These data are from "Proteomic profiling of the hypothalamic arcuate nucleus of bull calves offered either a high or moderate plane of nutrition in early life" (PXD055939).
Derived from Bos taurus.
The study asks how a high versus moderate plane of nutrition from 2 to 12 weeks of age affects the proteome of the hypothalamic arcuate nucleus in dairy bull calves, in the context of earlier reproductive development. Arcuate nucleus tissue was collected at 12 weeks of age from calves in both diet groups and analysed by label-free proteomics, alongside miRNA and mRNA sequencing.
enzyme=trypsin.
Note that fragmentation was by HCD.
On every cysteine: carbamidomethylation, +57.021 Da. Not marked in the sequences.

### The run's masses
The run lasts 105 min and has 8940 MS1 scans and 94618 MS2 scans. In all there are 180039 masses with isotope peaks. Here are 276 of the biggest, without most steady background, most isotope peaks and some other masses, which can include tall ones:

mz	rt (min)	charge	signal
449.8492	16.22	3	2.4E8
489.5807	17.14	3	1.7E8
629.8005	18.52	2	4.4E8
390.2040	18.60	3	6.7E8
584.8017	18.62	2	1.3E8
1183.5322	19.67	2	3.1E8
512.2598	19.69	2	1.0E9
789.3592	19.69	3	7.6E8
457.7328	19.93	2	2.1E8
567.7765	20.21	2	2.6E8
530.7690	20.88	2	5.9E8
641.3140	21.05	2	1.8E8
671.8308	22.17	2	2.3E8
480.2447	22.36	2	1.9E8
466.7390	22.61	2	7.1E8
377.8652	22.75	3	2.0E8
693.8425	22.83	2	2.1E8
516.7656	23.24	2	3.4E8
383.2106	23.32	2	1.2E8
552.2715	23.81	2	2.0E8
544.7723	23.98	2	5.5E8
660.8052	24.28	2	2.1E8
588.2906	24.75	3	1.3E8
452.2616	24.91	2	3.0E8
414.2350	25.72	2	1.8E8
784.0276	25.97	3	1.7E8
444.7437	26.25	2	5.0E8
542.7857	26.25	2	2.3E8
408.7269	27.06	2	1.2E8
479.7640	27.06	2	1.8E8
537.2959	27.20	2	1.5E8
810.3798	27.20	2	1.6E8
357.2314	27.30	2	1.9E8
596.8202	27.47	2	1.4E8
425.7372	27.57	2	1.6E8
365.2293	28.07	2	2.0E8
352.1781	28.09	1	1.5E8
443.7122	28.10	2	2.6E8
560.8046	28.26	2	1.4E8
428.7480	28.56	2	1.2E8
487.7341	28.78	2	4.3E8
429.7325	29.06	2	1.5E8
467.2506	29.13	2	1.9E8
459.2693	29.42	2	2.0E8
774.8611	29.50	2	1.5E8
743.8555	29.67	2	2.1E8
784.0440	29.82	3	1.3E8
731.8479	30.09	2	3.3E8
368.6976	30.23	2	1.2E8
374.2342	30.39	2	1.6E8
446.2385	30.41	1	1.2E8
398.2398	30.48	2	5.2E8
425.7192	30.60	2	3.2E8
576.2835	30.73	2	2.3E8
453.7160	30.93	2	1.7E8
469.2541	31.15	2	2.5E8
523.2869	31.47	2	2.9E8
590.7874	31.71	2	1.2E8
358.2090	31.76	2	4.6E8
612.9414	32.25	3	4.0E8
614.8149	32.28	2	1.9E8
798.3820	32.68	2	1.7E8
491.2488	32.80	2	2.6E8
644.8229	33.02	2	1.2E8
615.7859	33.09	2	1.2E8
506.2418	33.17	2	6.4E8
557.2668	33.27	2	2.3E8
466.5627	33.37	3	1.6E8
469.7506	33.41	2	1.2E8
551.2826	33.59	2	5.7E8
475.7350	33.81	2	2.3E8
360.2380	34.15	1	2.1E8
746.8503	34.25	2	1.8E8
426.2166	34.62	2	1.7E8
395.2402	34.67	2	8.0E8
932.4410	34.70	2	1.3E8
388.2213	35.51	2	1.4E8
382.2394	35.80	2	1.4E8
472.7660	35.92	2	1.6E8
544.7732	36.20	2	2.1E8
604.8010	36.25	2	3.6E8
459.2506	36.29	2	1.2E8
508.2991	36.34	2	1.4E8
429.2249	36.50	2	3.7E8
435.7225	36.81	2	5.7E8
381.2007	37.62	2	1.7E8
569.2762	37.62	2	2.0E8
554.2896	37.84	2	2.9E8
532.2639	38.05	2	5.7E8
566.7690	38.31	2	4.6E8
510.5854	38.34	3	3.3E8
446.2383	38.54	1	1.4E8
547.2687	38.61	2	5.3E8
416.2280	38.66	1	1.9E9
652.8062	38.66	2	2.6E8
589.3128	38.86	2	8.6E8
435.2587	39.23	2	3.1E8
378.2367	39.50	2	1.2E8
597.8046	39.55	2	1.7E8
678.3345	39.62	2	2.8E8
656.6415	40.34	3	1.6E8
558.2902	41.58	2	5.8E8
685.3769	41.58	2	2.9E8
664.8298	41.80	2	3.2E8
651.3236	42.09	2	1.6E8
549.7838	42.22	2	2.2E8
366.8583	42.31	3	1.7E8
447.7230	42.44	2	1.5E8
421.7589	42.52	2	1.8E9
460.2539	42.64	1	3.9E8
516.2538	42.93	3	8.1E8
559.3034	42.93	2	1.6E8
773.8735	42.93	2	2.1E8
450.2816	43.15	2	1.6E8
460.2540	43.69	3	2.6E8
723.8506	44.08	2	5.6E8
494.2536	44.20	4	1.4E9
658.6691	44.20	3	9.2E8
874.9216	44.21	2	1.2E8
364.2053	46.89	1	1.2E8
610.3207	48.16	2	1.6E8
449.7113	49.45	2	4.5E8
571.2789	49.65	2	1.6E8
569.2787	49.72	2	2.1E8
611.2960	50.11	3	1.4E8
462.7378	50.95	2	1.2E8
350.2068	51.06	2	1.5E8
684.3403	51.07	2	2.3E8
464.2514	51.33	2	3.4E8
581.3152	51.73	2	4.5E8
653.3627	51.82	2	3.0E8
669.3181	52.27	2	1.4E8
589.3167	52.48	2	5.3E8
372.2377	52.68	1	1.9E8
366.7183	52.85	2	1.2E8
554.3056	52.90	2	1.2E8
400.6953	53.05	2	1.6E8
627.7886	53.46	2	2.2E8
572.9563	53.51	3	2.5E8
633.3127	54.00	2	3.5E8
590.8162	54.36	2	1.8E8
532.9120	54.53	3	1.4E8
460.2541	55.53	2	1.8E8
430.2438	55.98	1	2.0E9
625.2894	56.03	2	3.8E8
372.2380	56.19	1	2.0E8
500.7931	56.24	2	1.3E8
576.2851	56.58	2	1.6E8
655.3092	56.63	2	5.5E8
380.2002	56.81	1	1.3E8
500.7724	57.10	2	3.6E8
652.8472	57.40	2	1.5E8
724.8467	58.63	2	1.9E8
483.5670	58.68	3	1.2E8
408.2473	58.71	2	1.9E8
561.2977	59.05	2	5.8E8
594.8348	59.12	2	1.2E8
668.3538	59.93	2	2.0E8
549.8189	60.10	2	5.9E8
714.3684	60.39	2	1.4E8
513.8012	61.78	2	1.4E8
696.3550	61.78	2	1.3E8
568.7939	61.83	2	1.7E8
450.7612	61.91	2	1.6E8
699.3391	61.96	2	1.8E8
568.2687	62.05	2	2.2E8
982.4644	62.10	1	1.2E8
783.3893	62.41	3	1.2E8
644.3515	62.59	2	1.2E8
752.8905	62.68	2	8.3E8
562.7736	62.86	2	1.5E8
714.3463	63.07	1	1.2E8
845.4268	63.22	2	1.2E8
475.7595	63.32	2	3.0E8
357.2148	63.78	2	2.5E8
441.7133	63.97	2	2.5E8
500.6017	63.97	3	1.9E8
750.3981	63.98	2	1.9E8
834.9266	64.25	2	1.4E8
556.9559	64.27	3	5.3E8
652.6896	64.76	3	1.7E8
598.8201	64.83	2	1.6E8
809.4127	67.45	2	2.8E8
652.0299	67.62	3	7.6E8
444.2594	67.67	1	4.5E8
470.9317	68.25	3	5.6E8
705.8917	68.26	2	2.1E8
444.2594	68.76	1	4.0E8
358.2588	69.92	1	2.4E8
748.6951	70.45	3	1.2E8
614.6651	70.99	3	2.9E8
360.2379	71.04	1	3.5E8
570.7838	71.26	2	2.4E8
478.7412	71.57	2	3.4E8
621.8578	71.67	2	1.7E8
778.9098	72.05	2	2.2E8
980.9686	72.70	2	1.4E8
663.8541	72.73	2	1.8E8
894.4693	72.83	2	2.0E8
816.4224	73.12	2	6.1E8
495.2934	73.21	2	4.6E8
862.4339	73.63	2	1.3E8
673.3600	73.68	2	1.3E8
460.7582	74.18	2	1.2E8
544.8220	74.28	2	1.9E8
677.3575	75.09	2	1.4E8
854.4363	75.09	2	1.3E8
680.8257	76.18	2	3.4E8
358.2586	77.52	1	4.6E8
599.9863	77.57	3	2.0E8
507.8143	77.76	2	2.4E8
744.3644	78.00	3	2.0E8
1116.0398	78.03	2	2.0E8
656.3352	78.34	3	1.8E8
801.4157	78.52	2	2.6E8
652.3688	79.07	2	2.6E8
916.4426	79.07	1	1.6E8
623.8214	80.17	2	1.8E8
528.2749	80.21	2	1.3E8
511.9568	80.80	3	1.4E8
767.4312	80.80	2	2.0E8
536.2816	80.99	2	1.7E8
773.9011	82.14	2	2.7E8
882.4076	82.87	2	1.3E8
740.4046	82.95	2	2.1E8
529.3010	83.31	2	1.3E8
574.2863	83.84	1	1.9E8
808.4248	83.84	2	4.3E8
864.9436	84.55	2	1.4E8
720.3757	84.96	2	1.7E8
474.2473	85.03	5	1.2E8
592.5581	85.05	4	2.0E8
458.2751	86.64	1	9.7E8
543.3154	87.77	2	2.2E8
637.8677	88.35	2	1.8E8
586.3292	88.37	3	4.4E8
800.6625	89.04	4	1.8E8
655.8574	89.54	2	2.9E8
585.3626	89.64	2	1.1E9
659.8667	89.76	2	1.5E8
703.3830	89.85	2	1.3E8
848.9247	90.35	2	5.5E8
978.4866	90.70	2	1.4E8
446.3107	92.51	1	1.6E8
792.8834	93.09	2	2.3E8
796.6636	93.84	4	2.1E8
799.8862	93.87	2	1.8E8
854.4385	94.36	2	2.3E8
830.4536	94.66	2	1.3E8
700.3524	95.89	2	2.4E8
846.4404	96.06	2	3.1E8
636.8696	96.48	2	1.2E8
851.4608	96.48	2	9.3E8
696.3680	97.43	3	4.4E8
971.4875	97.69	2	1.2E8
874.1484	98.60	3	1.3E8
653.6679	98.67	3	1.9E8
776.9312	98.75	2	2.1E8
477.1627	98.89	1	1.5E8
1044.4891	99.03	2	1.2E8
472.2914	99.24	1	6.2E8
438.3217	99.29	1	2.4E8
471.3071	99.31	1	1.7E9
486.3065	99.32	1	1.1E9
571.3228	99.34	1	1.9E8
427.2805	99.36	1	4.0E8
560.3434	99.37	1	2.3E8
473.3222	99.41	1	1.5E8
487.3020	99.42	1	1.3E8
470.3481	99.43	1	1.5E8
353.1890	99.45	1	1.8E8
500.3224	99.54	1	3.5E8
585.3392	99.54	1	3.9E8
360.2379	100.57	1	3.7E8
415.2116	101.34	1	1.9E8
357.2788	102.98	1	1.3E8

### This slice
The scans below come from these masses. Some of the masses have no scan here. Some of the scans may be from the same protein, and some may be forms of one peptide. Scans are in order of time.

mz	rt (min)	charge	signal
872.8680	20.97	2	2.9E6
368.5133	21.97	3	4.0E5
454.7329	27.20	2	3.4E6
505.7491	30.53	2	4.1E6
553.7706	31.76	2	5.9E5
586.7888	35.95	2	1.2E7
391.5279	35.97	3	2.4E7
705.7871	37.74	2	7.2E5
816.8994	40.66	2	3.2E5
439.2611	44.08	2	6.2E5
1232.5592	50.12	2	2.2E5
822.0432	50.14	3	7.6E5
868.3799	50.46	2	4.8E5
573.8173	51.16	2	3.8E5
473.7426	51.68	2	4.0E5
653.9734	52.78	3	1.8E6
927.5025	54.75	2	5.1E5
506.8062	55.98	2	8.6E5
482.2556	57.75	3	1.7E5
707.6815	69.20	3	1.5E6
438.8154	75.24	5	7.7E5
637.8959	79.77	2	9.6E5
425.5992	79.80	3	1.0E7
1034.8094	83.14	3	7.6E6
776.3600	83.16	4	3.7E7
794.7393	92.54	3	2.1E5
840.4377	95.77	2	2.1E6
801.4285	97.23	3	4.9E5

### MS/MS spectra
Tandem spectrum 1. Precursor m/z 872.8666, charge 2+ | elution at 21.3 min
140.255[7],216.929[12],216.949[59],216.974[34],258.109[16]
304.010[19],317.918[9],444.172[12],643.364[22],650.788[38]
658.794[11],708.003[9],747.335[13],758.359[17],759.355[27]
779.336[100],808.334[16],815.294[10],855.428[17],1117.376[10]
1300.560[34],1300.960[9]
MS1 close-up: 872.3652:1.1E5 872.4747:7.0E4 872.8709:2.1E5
Annotated peaks:
ion	m/z
y10	1300.560
y10²⁺	650.788
First choice: NSWGEPWGEHGWM[+15.9949]R [0.60]
From: Cathepsin Z (CTSZ, P05689), if the peptide is right

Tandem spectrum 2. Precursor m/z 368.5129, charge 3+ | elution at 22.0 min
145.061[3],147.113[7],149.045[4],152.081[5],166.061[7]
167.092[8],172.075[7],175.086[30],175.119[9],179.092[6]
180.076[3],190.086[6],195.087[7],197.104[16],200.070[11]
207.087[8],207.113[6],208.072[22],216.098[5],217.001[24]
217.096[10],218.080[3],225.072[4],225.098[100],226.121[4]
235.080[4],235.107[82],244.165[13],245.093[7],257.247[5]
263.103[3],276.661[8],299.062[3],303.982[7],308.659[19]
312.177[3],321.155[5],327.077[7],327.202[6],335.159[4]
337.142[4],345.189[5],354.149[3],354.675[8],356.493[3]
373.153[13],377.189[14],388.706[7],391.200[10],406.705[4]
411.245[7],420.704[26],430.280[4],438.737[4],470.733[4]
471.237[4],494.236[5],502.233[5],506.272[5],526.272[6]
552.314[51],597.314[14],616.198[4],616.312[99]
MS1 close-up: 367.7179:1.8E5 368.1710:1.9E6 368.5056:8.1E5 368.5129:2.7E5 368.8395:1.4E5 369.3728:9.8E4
Annotated peaks:
ion	m/z
y1 +R	175.119
y2 +H	312.177
y3 +V	411.245
y4 +D	526.272
y5 +A	597.314
y7²⁺ +SQ	406.705
b2 +GS	145.061
y6-NH3²⁺	354.675
y8-H2O²⁺	471.237
First choice: GSFSQADVHR [0.90]
From: RELA proto-oncogene, NF-kB subunit (RELA, A0AAA9SLR3)

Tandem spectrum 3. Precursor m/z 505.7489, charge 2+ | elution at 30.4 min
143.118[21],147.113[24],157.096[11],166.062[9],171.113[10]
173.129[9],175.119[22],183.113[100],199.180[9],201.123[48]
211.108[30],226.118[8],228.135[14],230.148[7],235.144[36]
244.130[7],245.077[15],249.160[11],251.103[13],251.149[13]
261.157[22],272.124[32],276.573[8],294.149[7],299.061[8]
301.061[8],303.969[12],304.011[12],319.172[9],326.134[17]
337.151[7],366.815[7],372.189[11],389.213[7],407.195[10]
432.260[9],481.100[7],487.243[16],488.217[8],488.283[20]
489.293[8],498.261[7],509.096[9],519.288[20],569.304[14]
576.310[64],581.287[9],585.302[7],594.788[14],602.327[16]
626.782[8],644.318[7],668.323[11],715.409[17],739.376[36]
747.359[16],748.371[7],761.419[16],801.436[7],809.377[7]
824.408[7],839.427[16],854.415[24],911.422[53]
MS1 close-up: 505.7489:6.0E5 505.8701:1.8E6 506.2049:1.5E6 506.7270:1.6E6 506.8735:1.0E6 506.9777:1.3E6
Annotated peaks:
ion	m/z
y1 +R	175.119
y3 +SG	319.172
y4 +L	432.260
y5 +S	519.288
y6 +G	576.310
y7 +Y	739.376
y9 +GD	911.422
b2 +VG	157.096
b3 +D	272.124
a3	244.130
First choice: VGDYGSLSGR [0.99]
From: Cathepsin Z (CTSZ, P05689)

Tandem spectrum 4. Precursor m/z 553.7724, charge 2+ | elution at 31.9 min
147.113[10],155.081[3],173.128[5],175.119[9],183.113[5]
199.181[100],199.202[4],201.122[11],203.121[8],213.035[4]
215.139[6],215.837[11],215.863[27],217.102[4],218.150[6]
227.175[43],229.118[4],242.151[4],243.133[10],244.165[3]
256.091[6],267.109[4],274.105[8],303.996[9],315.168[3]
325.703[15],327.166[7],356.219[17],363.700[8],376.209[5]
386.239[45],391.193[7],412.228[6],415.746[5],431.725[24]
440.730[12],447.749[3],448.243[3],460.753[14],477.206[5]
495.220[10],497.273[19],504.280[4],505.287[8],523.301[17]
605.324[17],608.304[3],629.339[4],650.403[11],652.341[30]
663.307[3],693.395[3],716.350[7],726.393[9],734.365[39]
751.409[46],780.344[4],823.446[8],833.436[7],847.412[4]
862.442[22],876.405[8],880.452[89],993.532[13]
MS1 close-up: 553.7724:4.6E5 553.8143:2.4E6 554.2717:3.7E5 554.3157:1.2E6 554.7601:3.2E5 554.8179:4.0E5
Annotated peaks:
ion	m/z
y1 +R	175.119
y3 +SE	391.193
y4 +L	504.280
y5 +T	605.324
y6 +E	734.365
y7 +V	833.436
b3 +GDT	274.105
b7	716.350
b3-H2O	256.091
First choice: GDTVETLSER [0.90]
From: Trifunctional purine biosynthetic protein adenosine-3 (GART, Q59A32)

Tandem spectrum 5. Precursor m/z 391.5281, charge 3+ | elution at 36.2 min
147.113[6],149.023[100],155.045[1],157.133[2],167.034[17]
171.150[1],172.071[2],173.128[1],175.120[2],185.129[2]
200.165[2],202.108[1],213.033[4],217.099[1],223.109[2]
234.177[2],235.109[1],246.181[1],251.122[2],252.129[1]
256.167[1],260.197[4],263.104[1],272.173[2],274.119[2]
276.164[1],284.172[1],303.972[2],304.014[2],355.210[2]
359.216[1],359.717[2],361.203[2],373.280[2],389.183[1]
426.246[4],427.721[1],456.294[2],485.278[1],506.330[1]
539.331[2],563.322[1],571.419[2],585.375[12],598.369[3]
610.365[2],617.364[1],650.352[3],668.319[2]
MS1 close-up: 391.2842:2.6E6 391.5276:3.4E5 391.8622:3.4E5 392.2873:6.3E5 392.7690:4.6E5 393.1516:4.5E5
Annotated peaks:
ion	m/z
y1 +K	147.113
y2 +H	284.172
y3 +A	355.210
y4 +A	426.246
y5 +L	539.331
y6 +A	610.365
y8²⁺ +DE	427.721
b2 +GN	172.071
y7-H2O²⁺	361.203
b2-NH3	155.045
First choice: GNFDEALAAHK [0.90]
From: Protein disulfide-isomerase (P4HB, P05307)

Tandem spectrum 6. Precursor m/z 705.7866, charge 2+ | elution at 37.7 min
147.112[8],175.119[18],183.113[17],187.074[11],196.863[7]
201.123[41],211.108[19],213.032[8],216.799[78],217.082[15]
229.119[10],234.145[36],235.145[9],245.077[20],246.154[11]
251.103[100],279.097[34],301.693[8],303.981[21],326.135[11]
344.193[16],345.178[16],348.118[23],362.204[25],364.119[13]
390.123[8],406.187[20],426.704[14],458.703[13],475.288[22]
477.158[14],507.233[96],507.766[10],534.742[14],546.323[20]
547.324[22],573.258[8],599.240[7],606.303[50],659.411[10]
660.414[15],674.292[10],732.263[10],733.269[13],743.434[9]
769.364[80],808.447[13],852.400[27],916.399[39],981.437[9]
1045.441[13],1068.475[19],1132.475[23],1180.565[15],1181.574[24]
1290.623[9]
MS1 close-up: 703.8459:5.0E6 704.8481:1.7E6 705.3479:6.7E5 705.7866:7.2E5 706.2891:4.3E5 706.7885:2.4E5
Annotated peaks:
ion	m/z
y1 +R	175.119
y2 +A	246.154
y3 +C	406.187
y4 +T	507.233
y5 +V	606.303
y6 +Y	769.364
y7 +M[+15.9949]	916.399
y7²⁺	458.703
y8 +E	1045.441
y9 +S	1132.475
b2 +DY	279.097
y7-CH4SO	852.400
y7-CH4SO²⁺	426.704
y8-CH4SO	981.437
y9-CH4SO	1068.475
b3-H2O	348.118
b4-H2O	477.158
a2	251.103
int VT-H2O	183.113
int VT	201.123
int SE	217.082
int SEM[+15.9949]	364.119
First choice: DYSEM[+15.9949]YVTCAR [0.99]
From: Regucalcin (RGN, Q9TTJ5)

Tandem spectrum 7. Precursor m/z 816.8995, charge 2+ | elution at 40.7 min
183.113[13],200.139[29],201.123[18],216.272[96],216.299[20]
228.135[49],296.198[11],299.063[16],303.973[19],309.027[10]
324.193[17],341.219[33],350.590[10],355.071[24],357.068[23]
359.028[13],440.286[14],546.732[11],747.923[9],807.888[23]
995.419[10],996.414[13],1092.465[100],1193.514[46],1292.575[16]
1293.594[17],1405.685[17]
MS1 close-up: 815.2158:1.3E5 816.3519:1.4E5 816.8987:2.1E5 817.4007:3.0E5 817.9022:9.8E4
Annotated peaks:
ion	m/z
y10	995.419
y11 +P	1092.465
y11²⁺	546.732
y12 +T	1193.514
y13 +V	1292.575
y14 +L	1405.685
b2 +QV	228.135
b3 +L	341.219
b4 +V	440.286
b3-NH3	324.193
a2	200.139
prec-H2O²⁺	807.888
int VT-H2O	183.113
int VT	201.123
First choice: QVLVTPGN[+0.9840]AGTACSEK [0.80]
From: Trifunctional purine biosynthetic protein adenosine-3 (GART, Q59A32), if the peptide is right

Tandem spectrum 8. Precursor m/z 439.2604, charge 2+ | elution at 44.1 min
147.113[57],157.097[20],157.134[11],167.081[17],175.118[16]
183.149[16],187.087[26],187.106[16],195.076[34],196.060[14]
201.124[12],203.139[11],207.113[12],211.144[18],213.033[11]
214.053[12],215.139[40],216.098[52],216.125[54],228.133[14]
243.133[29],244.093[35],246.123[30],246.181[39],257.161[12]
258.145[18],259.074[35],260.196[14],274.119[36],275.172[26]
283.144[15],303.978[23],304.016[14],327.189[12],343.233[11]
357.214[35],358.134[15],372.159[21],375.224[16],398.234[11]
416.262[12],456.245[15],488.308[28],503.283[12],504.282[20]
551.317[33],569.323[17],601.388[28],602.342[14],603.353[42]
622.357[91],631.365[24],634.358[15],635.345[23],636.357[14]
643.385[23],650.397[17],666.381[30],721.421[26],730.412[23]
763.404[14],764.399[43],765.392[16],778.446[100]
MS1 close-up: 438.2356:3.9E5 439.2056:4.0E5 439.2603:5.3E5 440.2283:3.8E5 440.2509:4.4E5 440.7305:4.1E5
Annotated peaks:
ion	m/z
y1 +K	147.113
y3 +GA	275.172
y5 +LY	551.317
y6 +A	622.357
y7 +V	721.421
y8 +G	778.446
b2 +VG	157.097
b6	603.353
y2-NH3	201.124
y3-H2O	257.161
y3-NH3	258.145
int GVA	228.133
First choice: VGVALYGAK [0.99]
From: von Willebrand factor A domain-containing protein 2 (VWA2, A0AAA9SUQ2)

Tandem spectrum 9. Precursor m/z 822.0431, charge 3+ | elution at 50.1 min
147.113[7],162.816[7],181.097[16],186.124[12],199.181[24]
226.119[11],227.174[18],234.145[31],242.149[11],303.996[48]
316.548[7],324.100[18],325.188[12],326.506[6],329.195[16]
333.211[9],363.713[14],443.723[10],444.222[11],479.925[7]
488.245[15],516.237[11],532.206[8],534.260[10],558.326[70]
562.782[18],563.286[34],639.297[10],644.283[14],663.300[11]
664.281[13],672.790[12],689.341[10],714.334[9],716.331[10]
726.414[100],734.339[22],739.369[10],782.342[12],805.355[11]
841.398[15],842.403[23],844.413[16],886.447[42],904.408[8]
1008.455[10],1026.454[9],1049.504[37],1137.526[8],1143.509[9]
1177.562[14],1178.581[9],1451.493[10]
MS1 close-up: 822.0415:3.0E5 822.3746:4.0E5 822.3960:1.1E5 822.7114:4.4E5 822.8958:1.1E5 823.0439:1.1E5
Annotated peaks:
ion	m/z
y1 +K	147.113
y2 +S	234.145
y3 +V	333.211
y5 +PQ	558.326
y7 +PA	726.414
y7²⁺	363.713
y8 +C	886.447
y8²⁺	443.723
y9 +Y	1049.504
y11 +GA	1177.562
y18²⁺	904.408
b2 +LL	227.174
b7	714.334
b10 +PNT	1026.454
b6-H2O	639.297
b10-H2O	1008.455
a2	199.181
int PQ	226.119
int YC	324.100
int PQV	325.188
First choice: LLEGDEGPNTGGM[+15.9949]GAYCPAPQVSK [0.99]
From: Trifunctional purine biosynthetic protein adenosine-3 (GART, Q59A32)

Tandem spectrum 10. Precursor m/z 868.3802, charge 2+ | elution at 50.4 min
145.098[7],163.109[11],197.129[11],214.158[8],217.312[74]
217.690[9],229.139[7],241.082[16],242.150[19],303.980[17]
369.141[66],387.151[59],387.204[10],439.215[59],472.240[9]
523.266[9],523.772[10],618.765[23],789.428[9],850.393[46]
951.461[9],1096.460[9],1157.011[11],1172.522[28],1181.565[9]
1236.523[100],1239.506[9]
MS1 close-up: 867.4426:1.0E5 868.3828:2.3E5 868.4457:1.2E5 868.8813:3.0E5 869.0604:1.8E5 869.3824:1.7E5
Annotated peaks:
ion	m/z
y11	1236.523
y11²⁺	618.765
b3 +EEQ	387.151
y11-CH4SO	1172.522
b2-H2O	241.082
b3-H2O	369.141
int QI	242.150
First choice: EEQIPDGM[+15.9949]CIDVEGK [0.60]
From: Regucalcin (RGN, Q9TTJ5), if the peptide is right

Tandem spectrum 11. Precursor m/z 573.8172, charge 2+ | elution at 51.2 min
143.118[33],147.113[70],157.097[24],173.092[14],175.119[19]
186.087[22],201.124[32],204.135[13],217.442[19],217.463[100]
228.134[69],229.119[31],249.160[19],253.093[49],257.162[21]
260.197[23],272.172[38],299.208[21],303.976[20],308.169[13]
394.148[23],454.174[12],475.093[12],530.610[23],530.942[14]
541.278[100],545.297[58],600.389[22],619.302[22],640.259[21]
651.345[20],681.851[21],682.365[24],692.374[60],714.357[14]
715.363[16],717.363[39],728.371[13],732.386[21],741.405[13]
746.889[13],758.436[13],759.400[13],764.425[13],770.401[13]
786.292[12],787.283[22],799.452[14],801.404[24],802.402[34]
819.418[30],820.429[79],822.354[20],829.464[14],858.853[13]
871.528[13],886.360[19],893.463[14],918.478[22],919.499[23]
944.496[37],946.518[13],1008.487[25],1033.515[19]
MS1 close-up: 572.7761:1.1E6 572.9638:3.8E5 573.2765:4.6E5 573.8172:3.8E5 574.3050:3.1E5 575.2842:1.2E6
Annotated peaks:
ion	m/z
y1 +R	175.119
y2 +P	272.172
y6	692.374
y7 +Q	820.429
y8 +V	919.499
b2 +VG	157.097
b3 +A	228.134
First choice: VGAVQFSSVPR [0.99]
From: von Willebrand factor A domain-containing protein 2 (VWA2, A0AAA9SUQ2)

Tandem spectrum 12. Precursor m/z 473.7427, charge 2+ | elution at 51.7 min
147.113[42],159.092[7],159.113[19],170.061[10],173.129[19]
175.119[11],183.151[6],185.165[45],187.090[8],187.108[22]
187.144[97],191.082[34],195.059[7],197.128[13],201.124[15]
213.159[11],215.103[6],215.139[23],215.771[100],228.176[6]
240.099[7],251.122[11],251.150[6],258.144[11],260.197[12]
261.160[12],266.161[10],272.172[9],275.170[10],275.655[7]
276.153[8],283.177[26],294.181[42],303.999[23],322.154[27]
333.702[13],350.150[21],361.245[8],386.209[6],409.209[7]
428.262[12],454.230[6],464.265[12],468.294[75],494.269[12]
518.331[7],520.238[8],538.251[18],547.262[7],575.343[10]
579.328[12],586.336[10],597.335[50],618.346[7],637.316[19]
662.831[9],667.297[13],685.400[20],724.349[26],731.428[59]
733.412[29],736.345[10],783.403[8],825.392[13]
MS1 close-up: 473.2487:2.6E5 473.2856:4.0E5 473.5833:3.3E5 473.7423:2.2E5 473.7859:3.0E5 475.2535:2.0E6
Annotated peaks:
ion	m/z
y1 +R	175.119
y2 +P	272.172
y4 +PV	468.294
y5 +E	597.335
b2 +YW	350.150
y5-H2O	579.328
a2	322.154
Imm-W	159.092
First choice: YWEPVPR [0.99]
From: Nurim (NRM, Q32LM8)
Probably mixed in: HKLDVTSVEDFK [z=3] - y1 147.113, b2 266.161, y2 294.181, y3 409.209, b4 494.269, y4 538.251, y5 637.316, y6 724.349

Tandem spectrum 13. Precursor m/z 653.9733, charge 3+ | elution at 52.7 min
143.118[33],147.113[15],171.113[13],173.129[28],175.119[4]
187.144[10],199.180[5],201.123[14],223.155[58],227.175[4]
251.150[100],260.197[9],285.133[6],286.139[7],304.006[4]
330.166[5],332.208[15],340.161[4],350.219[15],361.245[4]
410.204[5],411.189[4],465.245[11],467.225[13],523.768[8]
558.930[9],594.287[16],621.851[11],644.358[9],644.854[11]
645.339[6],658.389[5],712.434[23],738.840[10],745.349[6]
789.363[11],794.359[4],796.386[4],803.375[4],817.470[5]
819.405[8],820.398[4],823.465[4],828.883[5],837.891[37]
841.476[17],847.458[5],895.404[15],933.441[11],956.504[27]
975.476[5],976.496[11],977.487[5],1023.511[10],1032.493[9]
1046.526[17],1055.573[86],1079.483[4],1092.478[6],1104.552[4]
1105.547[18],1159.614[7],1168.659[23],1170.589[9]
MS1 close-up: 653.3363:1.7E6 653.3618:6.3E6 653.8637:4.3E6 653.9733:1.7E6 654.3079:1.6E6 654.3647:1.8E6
Annotated peaks:
ion	m/z
y1 +R	175.119
y5	658.389
y8 +DSD	975.476
y9 +G	1032.493
y13²⁺	738.840
y14²⁺ +T	789.363
y15²⁺ +P	837.891
y15³⁺	558.930
y16²⁺ +D	895.404
b2 +GI	171.113
b3 +D	286.139
b16²⁺	828.883
a2	143.118
First choice: GIDPTGSYHGDSDLQLER [0.99]
From: Tubulin beta-2B chain (TUBB2B, Q6B856)

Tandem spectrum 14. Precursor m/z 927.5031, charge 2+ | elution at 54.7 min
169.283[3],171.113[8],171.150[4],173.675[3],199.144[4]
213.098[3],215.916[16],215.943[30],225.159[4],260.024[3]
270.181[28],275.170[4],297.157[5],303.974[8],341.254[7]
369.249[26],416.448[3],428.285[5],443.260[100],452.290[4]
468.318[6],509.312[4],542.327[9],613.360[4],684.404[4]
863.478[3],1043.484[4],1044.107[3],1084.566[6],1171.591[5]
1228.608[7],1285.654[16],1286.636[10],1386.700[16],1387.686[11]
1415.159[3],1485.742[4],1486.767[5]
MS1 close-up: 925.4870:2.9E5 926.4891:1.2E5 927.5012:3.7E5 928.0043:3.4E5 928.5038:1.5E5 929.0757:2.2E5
Annotated peaks:
ion	m/z
y2 +QK	275.170
y4 +PA	443.260
y5 +V	542.327
y6 +A	613.360
y7 +A	684.404
y11	1084.566
y12 +S	1171.591
y13 +G	1228.608
y14 +G	1285.654
y15 +T	1386.700
y16 +V	1485.742
b2 +AV	171.113
b3 +V	270.181
b4 +V	369.249
b5 +V	468.318
a4	341.254
int VV-CO	171.150
int VV	199.144
int PAQ	297.157
First choice: AVVVVTGGSGVEDAAVPAQK [0.99]
From: von Willebrand factor A domain-containing protein 2 (VWA2, A0AAA9SUQ2)

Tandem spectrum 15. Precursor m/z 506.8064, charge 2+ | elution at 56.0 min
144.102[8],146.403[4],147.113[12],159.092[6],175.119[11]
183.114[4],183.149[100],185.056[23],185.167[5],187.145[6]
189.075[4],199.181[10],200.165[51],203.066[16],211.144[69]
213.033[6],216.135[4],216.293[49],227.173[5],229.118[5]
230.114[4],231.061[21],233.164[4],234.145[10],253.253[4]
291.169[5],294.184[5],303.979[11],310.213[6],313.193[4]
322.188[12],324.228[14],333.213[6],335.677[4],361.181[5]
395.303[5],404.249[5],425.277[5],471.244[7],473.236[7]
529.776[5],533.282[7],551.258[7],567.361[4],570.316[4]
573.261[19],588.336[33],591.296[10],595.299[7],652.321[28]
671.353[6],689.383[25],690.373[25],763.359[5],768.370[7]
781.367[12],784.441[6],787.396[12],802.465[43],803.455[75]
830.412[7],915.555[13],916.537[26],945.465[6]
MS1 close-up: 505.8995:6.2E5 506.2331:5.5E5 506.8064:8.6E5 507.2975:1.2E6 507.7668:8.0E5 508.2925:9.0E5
Annotated peaks:
ion	m/z
y1 +K	147.113
y2 +S	234.145
y3 +G	291.169
y4 +L	404.249
y6 +PS	588.336
y7 +T	689.383
y8 +I	802.465
y9 +L	915.555
b2 +PL	211.144
b3 +I	324.228
b4 +T	425.277
y2-H2O	216.135
a2	183.149
First choice: PLITPSLGSK [0.99]
From: CD2 associated protein (CD2AP, A0A3Q1ME19)

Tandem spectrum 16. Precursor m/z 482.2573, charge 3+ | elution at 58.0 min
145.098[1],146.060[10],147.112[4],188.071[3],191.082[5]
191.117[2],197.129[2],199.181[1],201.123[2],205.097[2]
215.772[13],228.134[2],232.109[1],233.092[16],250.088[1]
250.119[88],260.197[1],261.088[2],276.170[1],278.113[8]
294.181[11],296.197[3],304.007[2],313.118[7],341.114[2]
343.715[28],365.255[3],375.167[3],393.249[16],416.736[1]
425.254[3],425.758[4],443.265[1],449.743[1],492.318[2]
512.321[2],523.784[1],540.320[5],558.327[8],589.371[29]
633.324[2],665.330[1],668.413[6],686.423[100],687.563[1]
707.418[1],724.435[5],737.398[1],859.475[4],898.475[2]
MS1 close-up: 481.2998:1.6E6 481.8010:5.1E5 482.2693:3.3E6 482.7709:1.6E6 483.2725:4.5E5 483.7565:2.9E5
Annotated peaks:
ion	m/z
y8	898.475
y8²⁺	449.743
b2 +VQ	228.134
First choice: VQTAFGLDTHLSR [0.60]
From: von Willebrand factor A domain-containing protein 2 (VWA2, A0AAA9SUQ2), if the peptide is right

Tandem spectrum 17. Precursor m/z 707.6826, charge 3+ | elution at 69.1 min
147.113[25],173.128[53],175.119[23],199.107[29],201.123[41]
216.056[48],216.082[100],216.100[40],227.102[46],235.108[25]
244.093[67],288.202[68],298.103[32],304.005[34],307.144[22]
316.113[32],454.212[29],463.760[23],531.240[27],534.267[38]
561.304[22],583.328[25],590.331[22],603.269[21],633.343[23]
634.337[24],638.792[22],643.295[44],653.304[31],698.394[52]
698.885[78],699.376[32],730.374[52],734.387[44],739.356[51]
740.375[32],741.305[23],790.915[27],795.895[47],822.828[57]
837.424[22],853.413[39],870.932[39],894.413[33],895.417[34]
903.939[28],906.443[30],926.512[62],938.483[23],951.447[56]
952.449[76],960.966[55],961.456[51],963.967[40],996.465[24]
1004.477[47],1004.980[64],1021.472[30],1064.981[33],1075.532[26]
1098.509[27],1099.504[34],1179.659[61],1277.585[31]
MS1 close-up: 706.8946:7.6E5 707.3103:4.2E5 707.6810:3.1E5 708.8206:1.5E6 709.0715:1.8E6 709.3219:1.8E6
Annotated peaks:
ion	m/z
y1 +K	147.113
y2 +C	307.144
y3 +F	454.212
y5 +AQ	653.304
y7 +AL	837.424
y8 +T	938.483
y9 +H	1075.532
y11 +SD	1277.585
y13²⁺ +SI	739.356
y14²⁺ +I	795.895
y15²⁺ +D	853.413
y16²⁺ +T	903.939
y17²⁺ +N	960.966
y18²⁺ +S	1004.477
b2 +IS	201.123
b5 +NTD	531.240
y16-NH3²⁺	895.417
y17-NH3²⁺	952.449
a2	173.128
y18²⁺+i	1004.980
First choice: ISNTDISISDHTALAQFCK [0.99]
From: Trifunctional purine biosynthetic protein adenosine-3 (GART, Q59A32)
Probably mixed in: EGEFGCTVMDLR [z=2] - y1 175.119, y2 288.202, b3 316.113, y4 534.267, y6 734.387, y7 894.413, y9 1098.509

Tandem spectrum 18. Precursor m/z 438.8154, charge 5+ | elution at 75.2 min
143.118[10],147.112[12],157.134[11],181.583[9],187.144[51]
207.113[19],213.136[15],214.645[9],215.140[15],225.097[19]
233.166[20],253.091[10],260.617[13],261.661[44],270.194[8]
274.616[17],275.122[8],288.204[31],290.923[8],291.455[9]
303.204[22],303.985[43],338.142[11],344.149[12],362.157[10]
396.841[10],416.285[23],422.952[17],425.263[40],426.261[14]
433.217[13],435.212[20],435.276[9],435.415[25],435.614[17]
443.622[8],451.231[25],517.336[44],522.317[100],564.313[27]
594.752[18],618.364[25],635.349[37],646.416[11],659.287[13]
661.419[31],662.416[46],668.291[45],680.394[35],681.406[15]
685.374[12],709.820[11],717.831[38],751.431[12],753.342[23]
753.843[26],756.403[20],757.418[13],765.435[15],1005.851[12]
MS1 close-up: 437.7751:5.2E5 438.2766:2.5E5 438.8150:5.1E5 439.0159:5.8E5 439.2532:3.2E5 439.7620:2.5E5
Annotated peaks:
ion	m/z
y2 +LR	288.204
y3 +H	425.263
y3²⁺	213.136
y4 +P	522.317
y4²⁺	261.661
y5 +Y	685.374
y6 +A	756.403
b2 +SH	225.097
b3 +H	362.157
b3²⁺	181.583
b5²⁺ +GE	274.616
b10²⁺	594.752
b10³⁺	396.841
b11²⁺ +F	668.291
b12²⁺ +V	717.831
b13²⁺ +A	753.342
y2-H2O	270.194
b3-H2O	344.149
b11-H2O²⁺	659.287
prec-H2O⁵⁺	435.212
prec-NH3⁵⁺	435.415
prec-NH3⁵⁺+i	435.614
b13²⁺+i	753.843
First choice: SHHGEEERPEFVAYPHLR [0.99]
From: Cytochrome c oxidase subunit 6A1, mitochondrial (COX6A1, P13182)
Probably mixed in: EHALLAYTLGVK [z=3] - y1 147.112, y3 303.204, y4 416.285, b4 451.231, y5 517.336, b5 564.313, b6 635.349, y7 751.431

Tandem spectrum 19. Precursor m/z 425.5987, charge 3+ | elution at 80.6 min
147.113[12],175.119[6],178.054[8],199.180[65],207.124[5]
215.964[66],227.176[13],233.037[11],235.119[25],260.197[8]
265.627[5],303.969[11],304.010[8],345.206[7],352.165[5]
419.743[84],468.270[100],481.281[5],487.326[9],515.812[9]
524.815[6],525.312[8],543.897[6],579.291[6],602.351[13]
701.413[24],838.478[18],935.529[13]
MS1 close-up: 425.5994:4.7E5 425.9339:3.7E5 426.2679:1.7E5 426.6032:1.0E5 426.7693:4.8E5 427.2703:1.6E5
Annotated peaks:
ion	m/z
y1 +K	147.113
y2 +L	260.197
y4 +VQ	487.326
y5 +D	602.351
y6 +V	701.413
y7 +H	838.478
y7²⁺	419.743
y8 +P	935.529
y8²⁺	468.270
y9²⁺ +L	524.815
b2 +LI	227.176
y9-H2O²⁺	515.812
a2	199.180
int PH-CO	207.124
int PH	235.119
int HVD	352.165
First choice: LILPHVDVQLK [0.99]
From: Isocitrate dehydrogenase [NADP], mitochondrial (IDH2, Q04467)

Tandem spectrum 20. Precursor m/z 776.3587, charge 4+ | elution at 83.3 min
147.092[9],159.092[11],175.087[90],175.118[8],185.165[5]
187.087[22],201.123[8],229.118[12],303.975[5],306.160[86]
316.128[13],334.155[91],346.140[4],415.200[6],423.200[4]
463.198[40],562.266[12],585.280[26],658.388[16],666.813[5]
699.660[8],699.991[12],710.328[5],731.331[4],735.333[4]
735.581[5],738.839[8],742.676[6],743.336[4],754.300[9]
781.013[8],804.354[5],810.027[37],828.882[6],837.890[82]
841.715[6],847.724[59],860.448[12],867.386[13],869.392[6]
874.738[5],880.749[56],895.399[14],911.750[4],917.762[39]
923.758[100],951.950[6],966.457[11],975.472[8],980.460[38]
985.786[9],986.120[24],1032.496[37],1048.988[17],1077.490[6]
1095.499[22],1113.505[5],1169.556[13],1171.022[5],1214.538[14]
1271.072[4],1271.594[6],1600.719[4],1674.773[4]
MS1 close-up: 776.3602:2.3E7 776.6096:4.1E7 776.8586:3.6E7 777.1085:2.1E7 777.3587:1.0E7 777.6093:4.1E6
Compared with scan 13, this peptide measures about 1142.51 Da heavier. Recurring here: scan 13's y1, y5, y8, y9, y13²⁺, y15²⁺ and y16²⁺.
Annotated peaks:
ion	m/z
y1 +R	175.118
y5	658.388
y7 +SD	860.448
y8 +D	975.472
y9 +G	1032.496
y10 +H	1169.556
y10²⁺	585.280
y11²⁺ +Y	666.813
y12²⁺ +S	710.328
y13²⁺ +G	738.839
y15 +PT	1674.773
y15²⁺	837.890
y16²⁺ +D	895.399
y17²⁺ +I	951.950
y18²⁺ +G	980.460
y19²⁺ +H	1048.988
y19³⁺	699.660
y20²⁺ +E	1113.505
y20³⁺	742.676
y21²⁺ +D	1171.022
y21³⁺	781.013
y22²⁺ +S	1214.538
y22³⁺	810.027
y23²⁺ +I	1271.072
y23³⁺	847.724
y24³⁺ +V	880.749
y25³⁺ +E	923.758
y26³⁺ +W	985.786
b2 +FW	334.155
b3 +E	463.198
b4 +V	562.266
y15-H2O²⁺	828.882
a2	306.160
int IS	201.123
int EV	229.118
int WE	316.128
int WEV	415.200
int HGID	423.200
Imm-W	159.092
y19³⁺+i	699.991
y26³⁺+i	986.120
First choice: FWEVISDEHGIDPTGSYHGDSDLQLER [0.99]
From: Tubulin beta-2B chain (TUBB2B, Q6B856)

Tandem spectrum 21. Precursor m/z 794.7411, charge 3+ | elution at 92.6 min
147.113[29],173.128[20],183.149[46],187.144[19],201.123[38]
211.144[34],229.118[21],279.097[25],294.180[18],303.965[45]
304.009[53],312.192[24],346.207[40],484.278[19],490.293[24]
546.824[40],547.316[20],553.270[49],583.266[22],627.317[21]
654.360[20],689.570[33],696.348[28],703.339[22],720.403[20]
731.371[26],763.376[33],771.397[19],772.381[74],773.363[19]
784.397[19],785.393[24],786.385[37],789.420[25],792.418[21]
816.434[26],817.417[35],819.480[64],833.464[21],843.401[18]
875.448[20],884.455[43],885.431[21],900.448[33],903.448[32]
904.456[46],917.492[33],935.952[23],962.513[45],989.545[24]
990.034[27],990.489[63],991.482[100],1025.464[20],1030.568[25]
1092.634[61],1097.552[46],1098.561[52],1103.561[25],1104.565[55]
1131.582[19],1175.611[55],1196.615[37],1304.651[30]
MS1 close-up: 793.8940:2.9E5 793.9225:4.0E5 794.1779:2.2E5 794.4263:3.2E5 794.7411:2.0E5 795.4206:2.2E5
Annotated peaks:
ion	m/z
y4	490.293
y7 +ETL	833.464
y8 +E	962.513
y10 +NV	1175.611
y16²⁺	875.448
b2 +TV	201.123
b7	731.371
b9 +GP	885.431
y7-NH3	816.434
y15-NH3²⁺	817.417
y21-H2O²⁺	1131.582
a2	173.128
First choice: TVM[+15.9949]VANVGPASYNVEETLTTLR as its M+1 isotope [0.90]
From: Kinesin-like protein (KIF3B, F1N020)

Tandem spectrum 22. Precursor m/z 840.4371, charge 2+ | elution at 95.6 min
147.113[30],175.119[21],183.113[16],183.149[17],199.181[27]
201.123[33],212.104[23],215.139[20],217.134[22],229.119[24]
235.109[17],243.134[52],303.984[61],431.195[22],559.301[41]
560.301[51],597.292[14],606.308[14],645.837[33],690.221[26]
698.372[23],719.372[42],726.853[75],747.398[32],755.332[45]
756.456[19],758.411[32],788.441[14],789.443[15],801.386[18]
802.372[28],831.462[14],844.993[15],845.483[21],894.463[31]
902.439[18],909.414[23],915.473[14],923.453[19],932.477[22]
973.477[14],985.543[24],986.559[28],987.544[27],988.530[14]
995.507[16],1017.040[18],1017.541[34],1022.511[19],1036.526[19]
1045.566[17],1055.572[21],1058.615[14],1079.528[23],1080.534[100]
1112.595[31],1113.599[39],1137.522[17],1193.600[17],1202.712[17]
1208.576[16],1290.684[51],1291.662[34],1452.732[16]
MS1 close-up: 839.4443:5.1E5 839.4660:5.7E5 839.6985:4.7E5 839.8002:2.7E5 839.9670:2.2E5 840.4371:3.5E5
Annotated peaks:
ion	m/z
y1 +K	147.113
y7	747.398
y8 +F	894.463
y10 +DA	1080.534
y11 +L	1193.600
y12 +P	1290.684
y12²⁺	645.837
y13²⁺ +F	719.372
b2 +LE	243.134
b8-H2O	915.473
a2	215.139
First choice: LEFPLDAFSTQQGVK [0.99]
From: von Willebrand factor A domain-containing protein 2 (VWA2, A0AAA9SUQ2)

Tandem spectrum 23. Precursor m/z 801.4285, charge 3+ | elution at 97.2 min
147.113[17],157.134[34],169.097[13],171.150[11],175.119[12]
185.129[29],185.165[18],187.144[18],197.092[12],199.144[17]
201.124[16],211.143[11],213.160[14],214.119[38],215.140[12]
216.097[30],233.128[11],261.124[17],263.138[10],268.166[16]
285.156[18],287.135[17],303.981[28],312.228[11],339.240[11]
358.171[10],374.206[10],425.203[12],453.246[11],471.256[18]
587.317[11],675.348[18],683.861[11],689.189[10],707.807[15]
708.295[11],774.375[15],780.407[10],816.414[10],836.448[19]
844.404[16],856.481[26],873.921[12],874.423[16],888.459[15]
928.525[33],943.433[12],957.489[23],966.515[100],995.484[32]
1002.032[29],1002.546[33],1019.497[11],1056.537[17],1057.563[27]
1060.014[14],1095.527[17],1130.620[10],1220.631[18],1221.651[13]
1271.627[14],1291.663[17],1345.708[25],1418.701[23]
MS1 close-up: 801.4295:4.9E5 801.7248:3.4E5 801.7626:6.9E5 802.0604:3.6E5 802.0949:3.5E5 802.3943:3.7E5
Annotated peaks:
ion	m/z
y1 +K	147.113
y3 +YD	425.203
y5 +HI	675.348
y10	1130.620
y13 +GSA	1345.708
y19²⁺	966.515
y20²⁺ +A	1002.032
b2 +AL	185.129
b5 +SQA	471.256
b11	1057.563
b5-H2O	453.246
a2	157.134
int GGV	214.119
int GSA	216.097
int SQA	287.135
int PYL	374.206
int PYLGGV	587.317
First choice: ALSQAPYLGGVGSAGTALLHIYDK [0.90]
From: von Willebrand factor A domain-containing protein 2 (VWA2, A0AAA9SUQ2)

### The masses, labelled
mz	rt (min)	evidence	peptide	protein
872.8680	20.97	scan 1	NSWGEPWGEHGWM[+15.9949]R (uncertain)	CTSZ, if the peptide is right
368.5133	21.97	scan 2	GSFSQADVHR	RELA
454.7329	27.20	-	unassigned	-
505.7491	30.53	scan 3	VGDYGSLSGR	CTSZ
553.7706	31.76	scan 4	GDTVETLSER	GART
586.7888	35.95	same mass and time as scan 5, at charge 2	GNFDEALAAHK	P4HB
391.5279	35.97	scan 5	GNFDEALAAHK	P4HB
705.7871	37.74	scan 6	DYSEM[+15.9949]YVTCAR	RGN
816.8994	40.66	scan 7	QVLVTPGN[+0.9840]AGTACSEK (uncertain)	GART, if the peptide is right
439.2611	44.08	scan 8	VGVALYGAK	VWA2
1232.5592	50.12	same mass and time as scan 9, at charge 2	LLEGDEGPNTGGM[+15.9949]GAYCPAPQVSK	GART
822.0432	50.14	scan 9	LLEGDEGPNTGGM[+15.9949]GAYCPAPQVSK	GART
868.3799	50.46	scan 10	EEQIPDGM[+15.9949]CIDVEGK (uncertain)	RGN, if the peptide is right
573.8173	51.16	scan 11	VGAVQFSSVPR	VWA2
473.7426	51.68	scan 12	YWEPVPR	NRM
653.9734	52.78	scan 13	GIDPTGSYHGDSDLQLER	TUBB2B
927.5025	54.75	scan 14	AVVVVTGGSGVEDAAVPAQK	VWA2
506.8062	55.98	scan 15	PLITPSLGSK	CD2AP
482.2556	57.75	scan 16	VQTAFGLDTHLSR (uncertain)	VWA2, if the peptide is right
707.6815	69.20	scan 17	ISNTDISISDHTALAQFCK	GART
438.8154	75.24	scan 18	SHHGEEERPEFVAYPHLR	COX6A1
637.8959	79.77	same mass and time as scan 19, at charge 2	LILPHVDVQLK	IDH2
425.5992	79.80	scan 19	LILPHVDVQLK	IDH2
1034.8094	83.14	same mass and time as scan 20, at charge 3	FWEVISDEHGIDPTGSYHGDSDLQLER	TUBB2B
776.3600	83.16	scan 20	FWEVISDEHGIDPTGSYHGDSDLQLER	TUBB2B
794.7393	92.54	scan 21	TVM[+15.9949]VANVGPASYNVEETLTTLR as its M+1 isotope	KIF3B
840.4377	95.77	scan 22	LEFPLDAFSTQQGVK	VWA2
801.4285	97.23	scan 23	ALSQAPYLGGVGSAGTALLHIYDK	VWA2

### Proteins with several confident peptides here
- Scans 4, 9 and 17: 3 peptides of Trifunctional purine biosynthetic protein adenosine-3 (GART, Q59A32). These scans cover residues 45-63, 221-244 and 966-975 of its 1010 residues. Scan 7 may belong here too.
- Scans 8, 11, 14, 22 and 23: 5 peptides of von Willebrand factor A domain-containing protein 2 (VWA2, A0AAA9SUQ2). These scans cover residues 90-115, 382-390, 597-620 and 635-654 of its 849 residues. Scan 16 may belong here too.
- Scans 13 and 20: 2 peptides of Tubulin beta-2B chain (TUBB2B, Q6B856). These scans cover residues 20-46 of its 445 residues.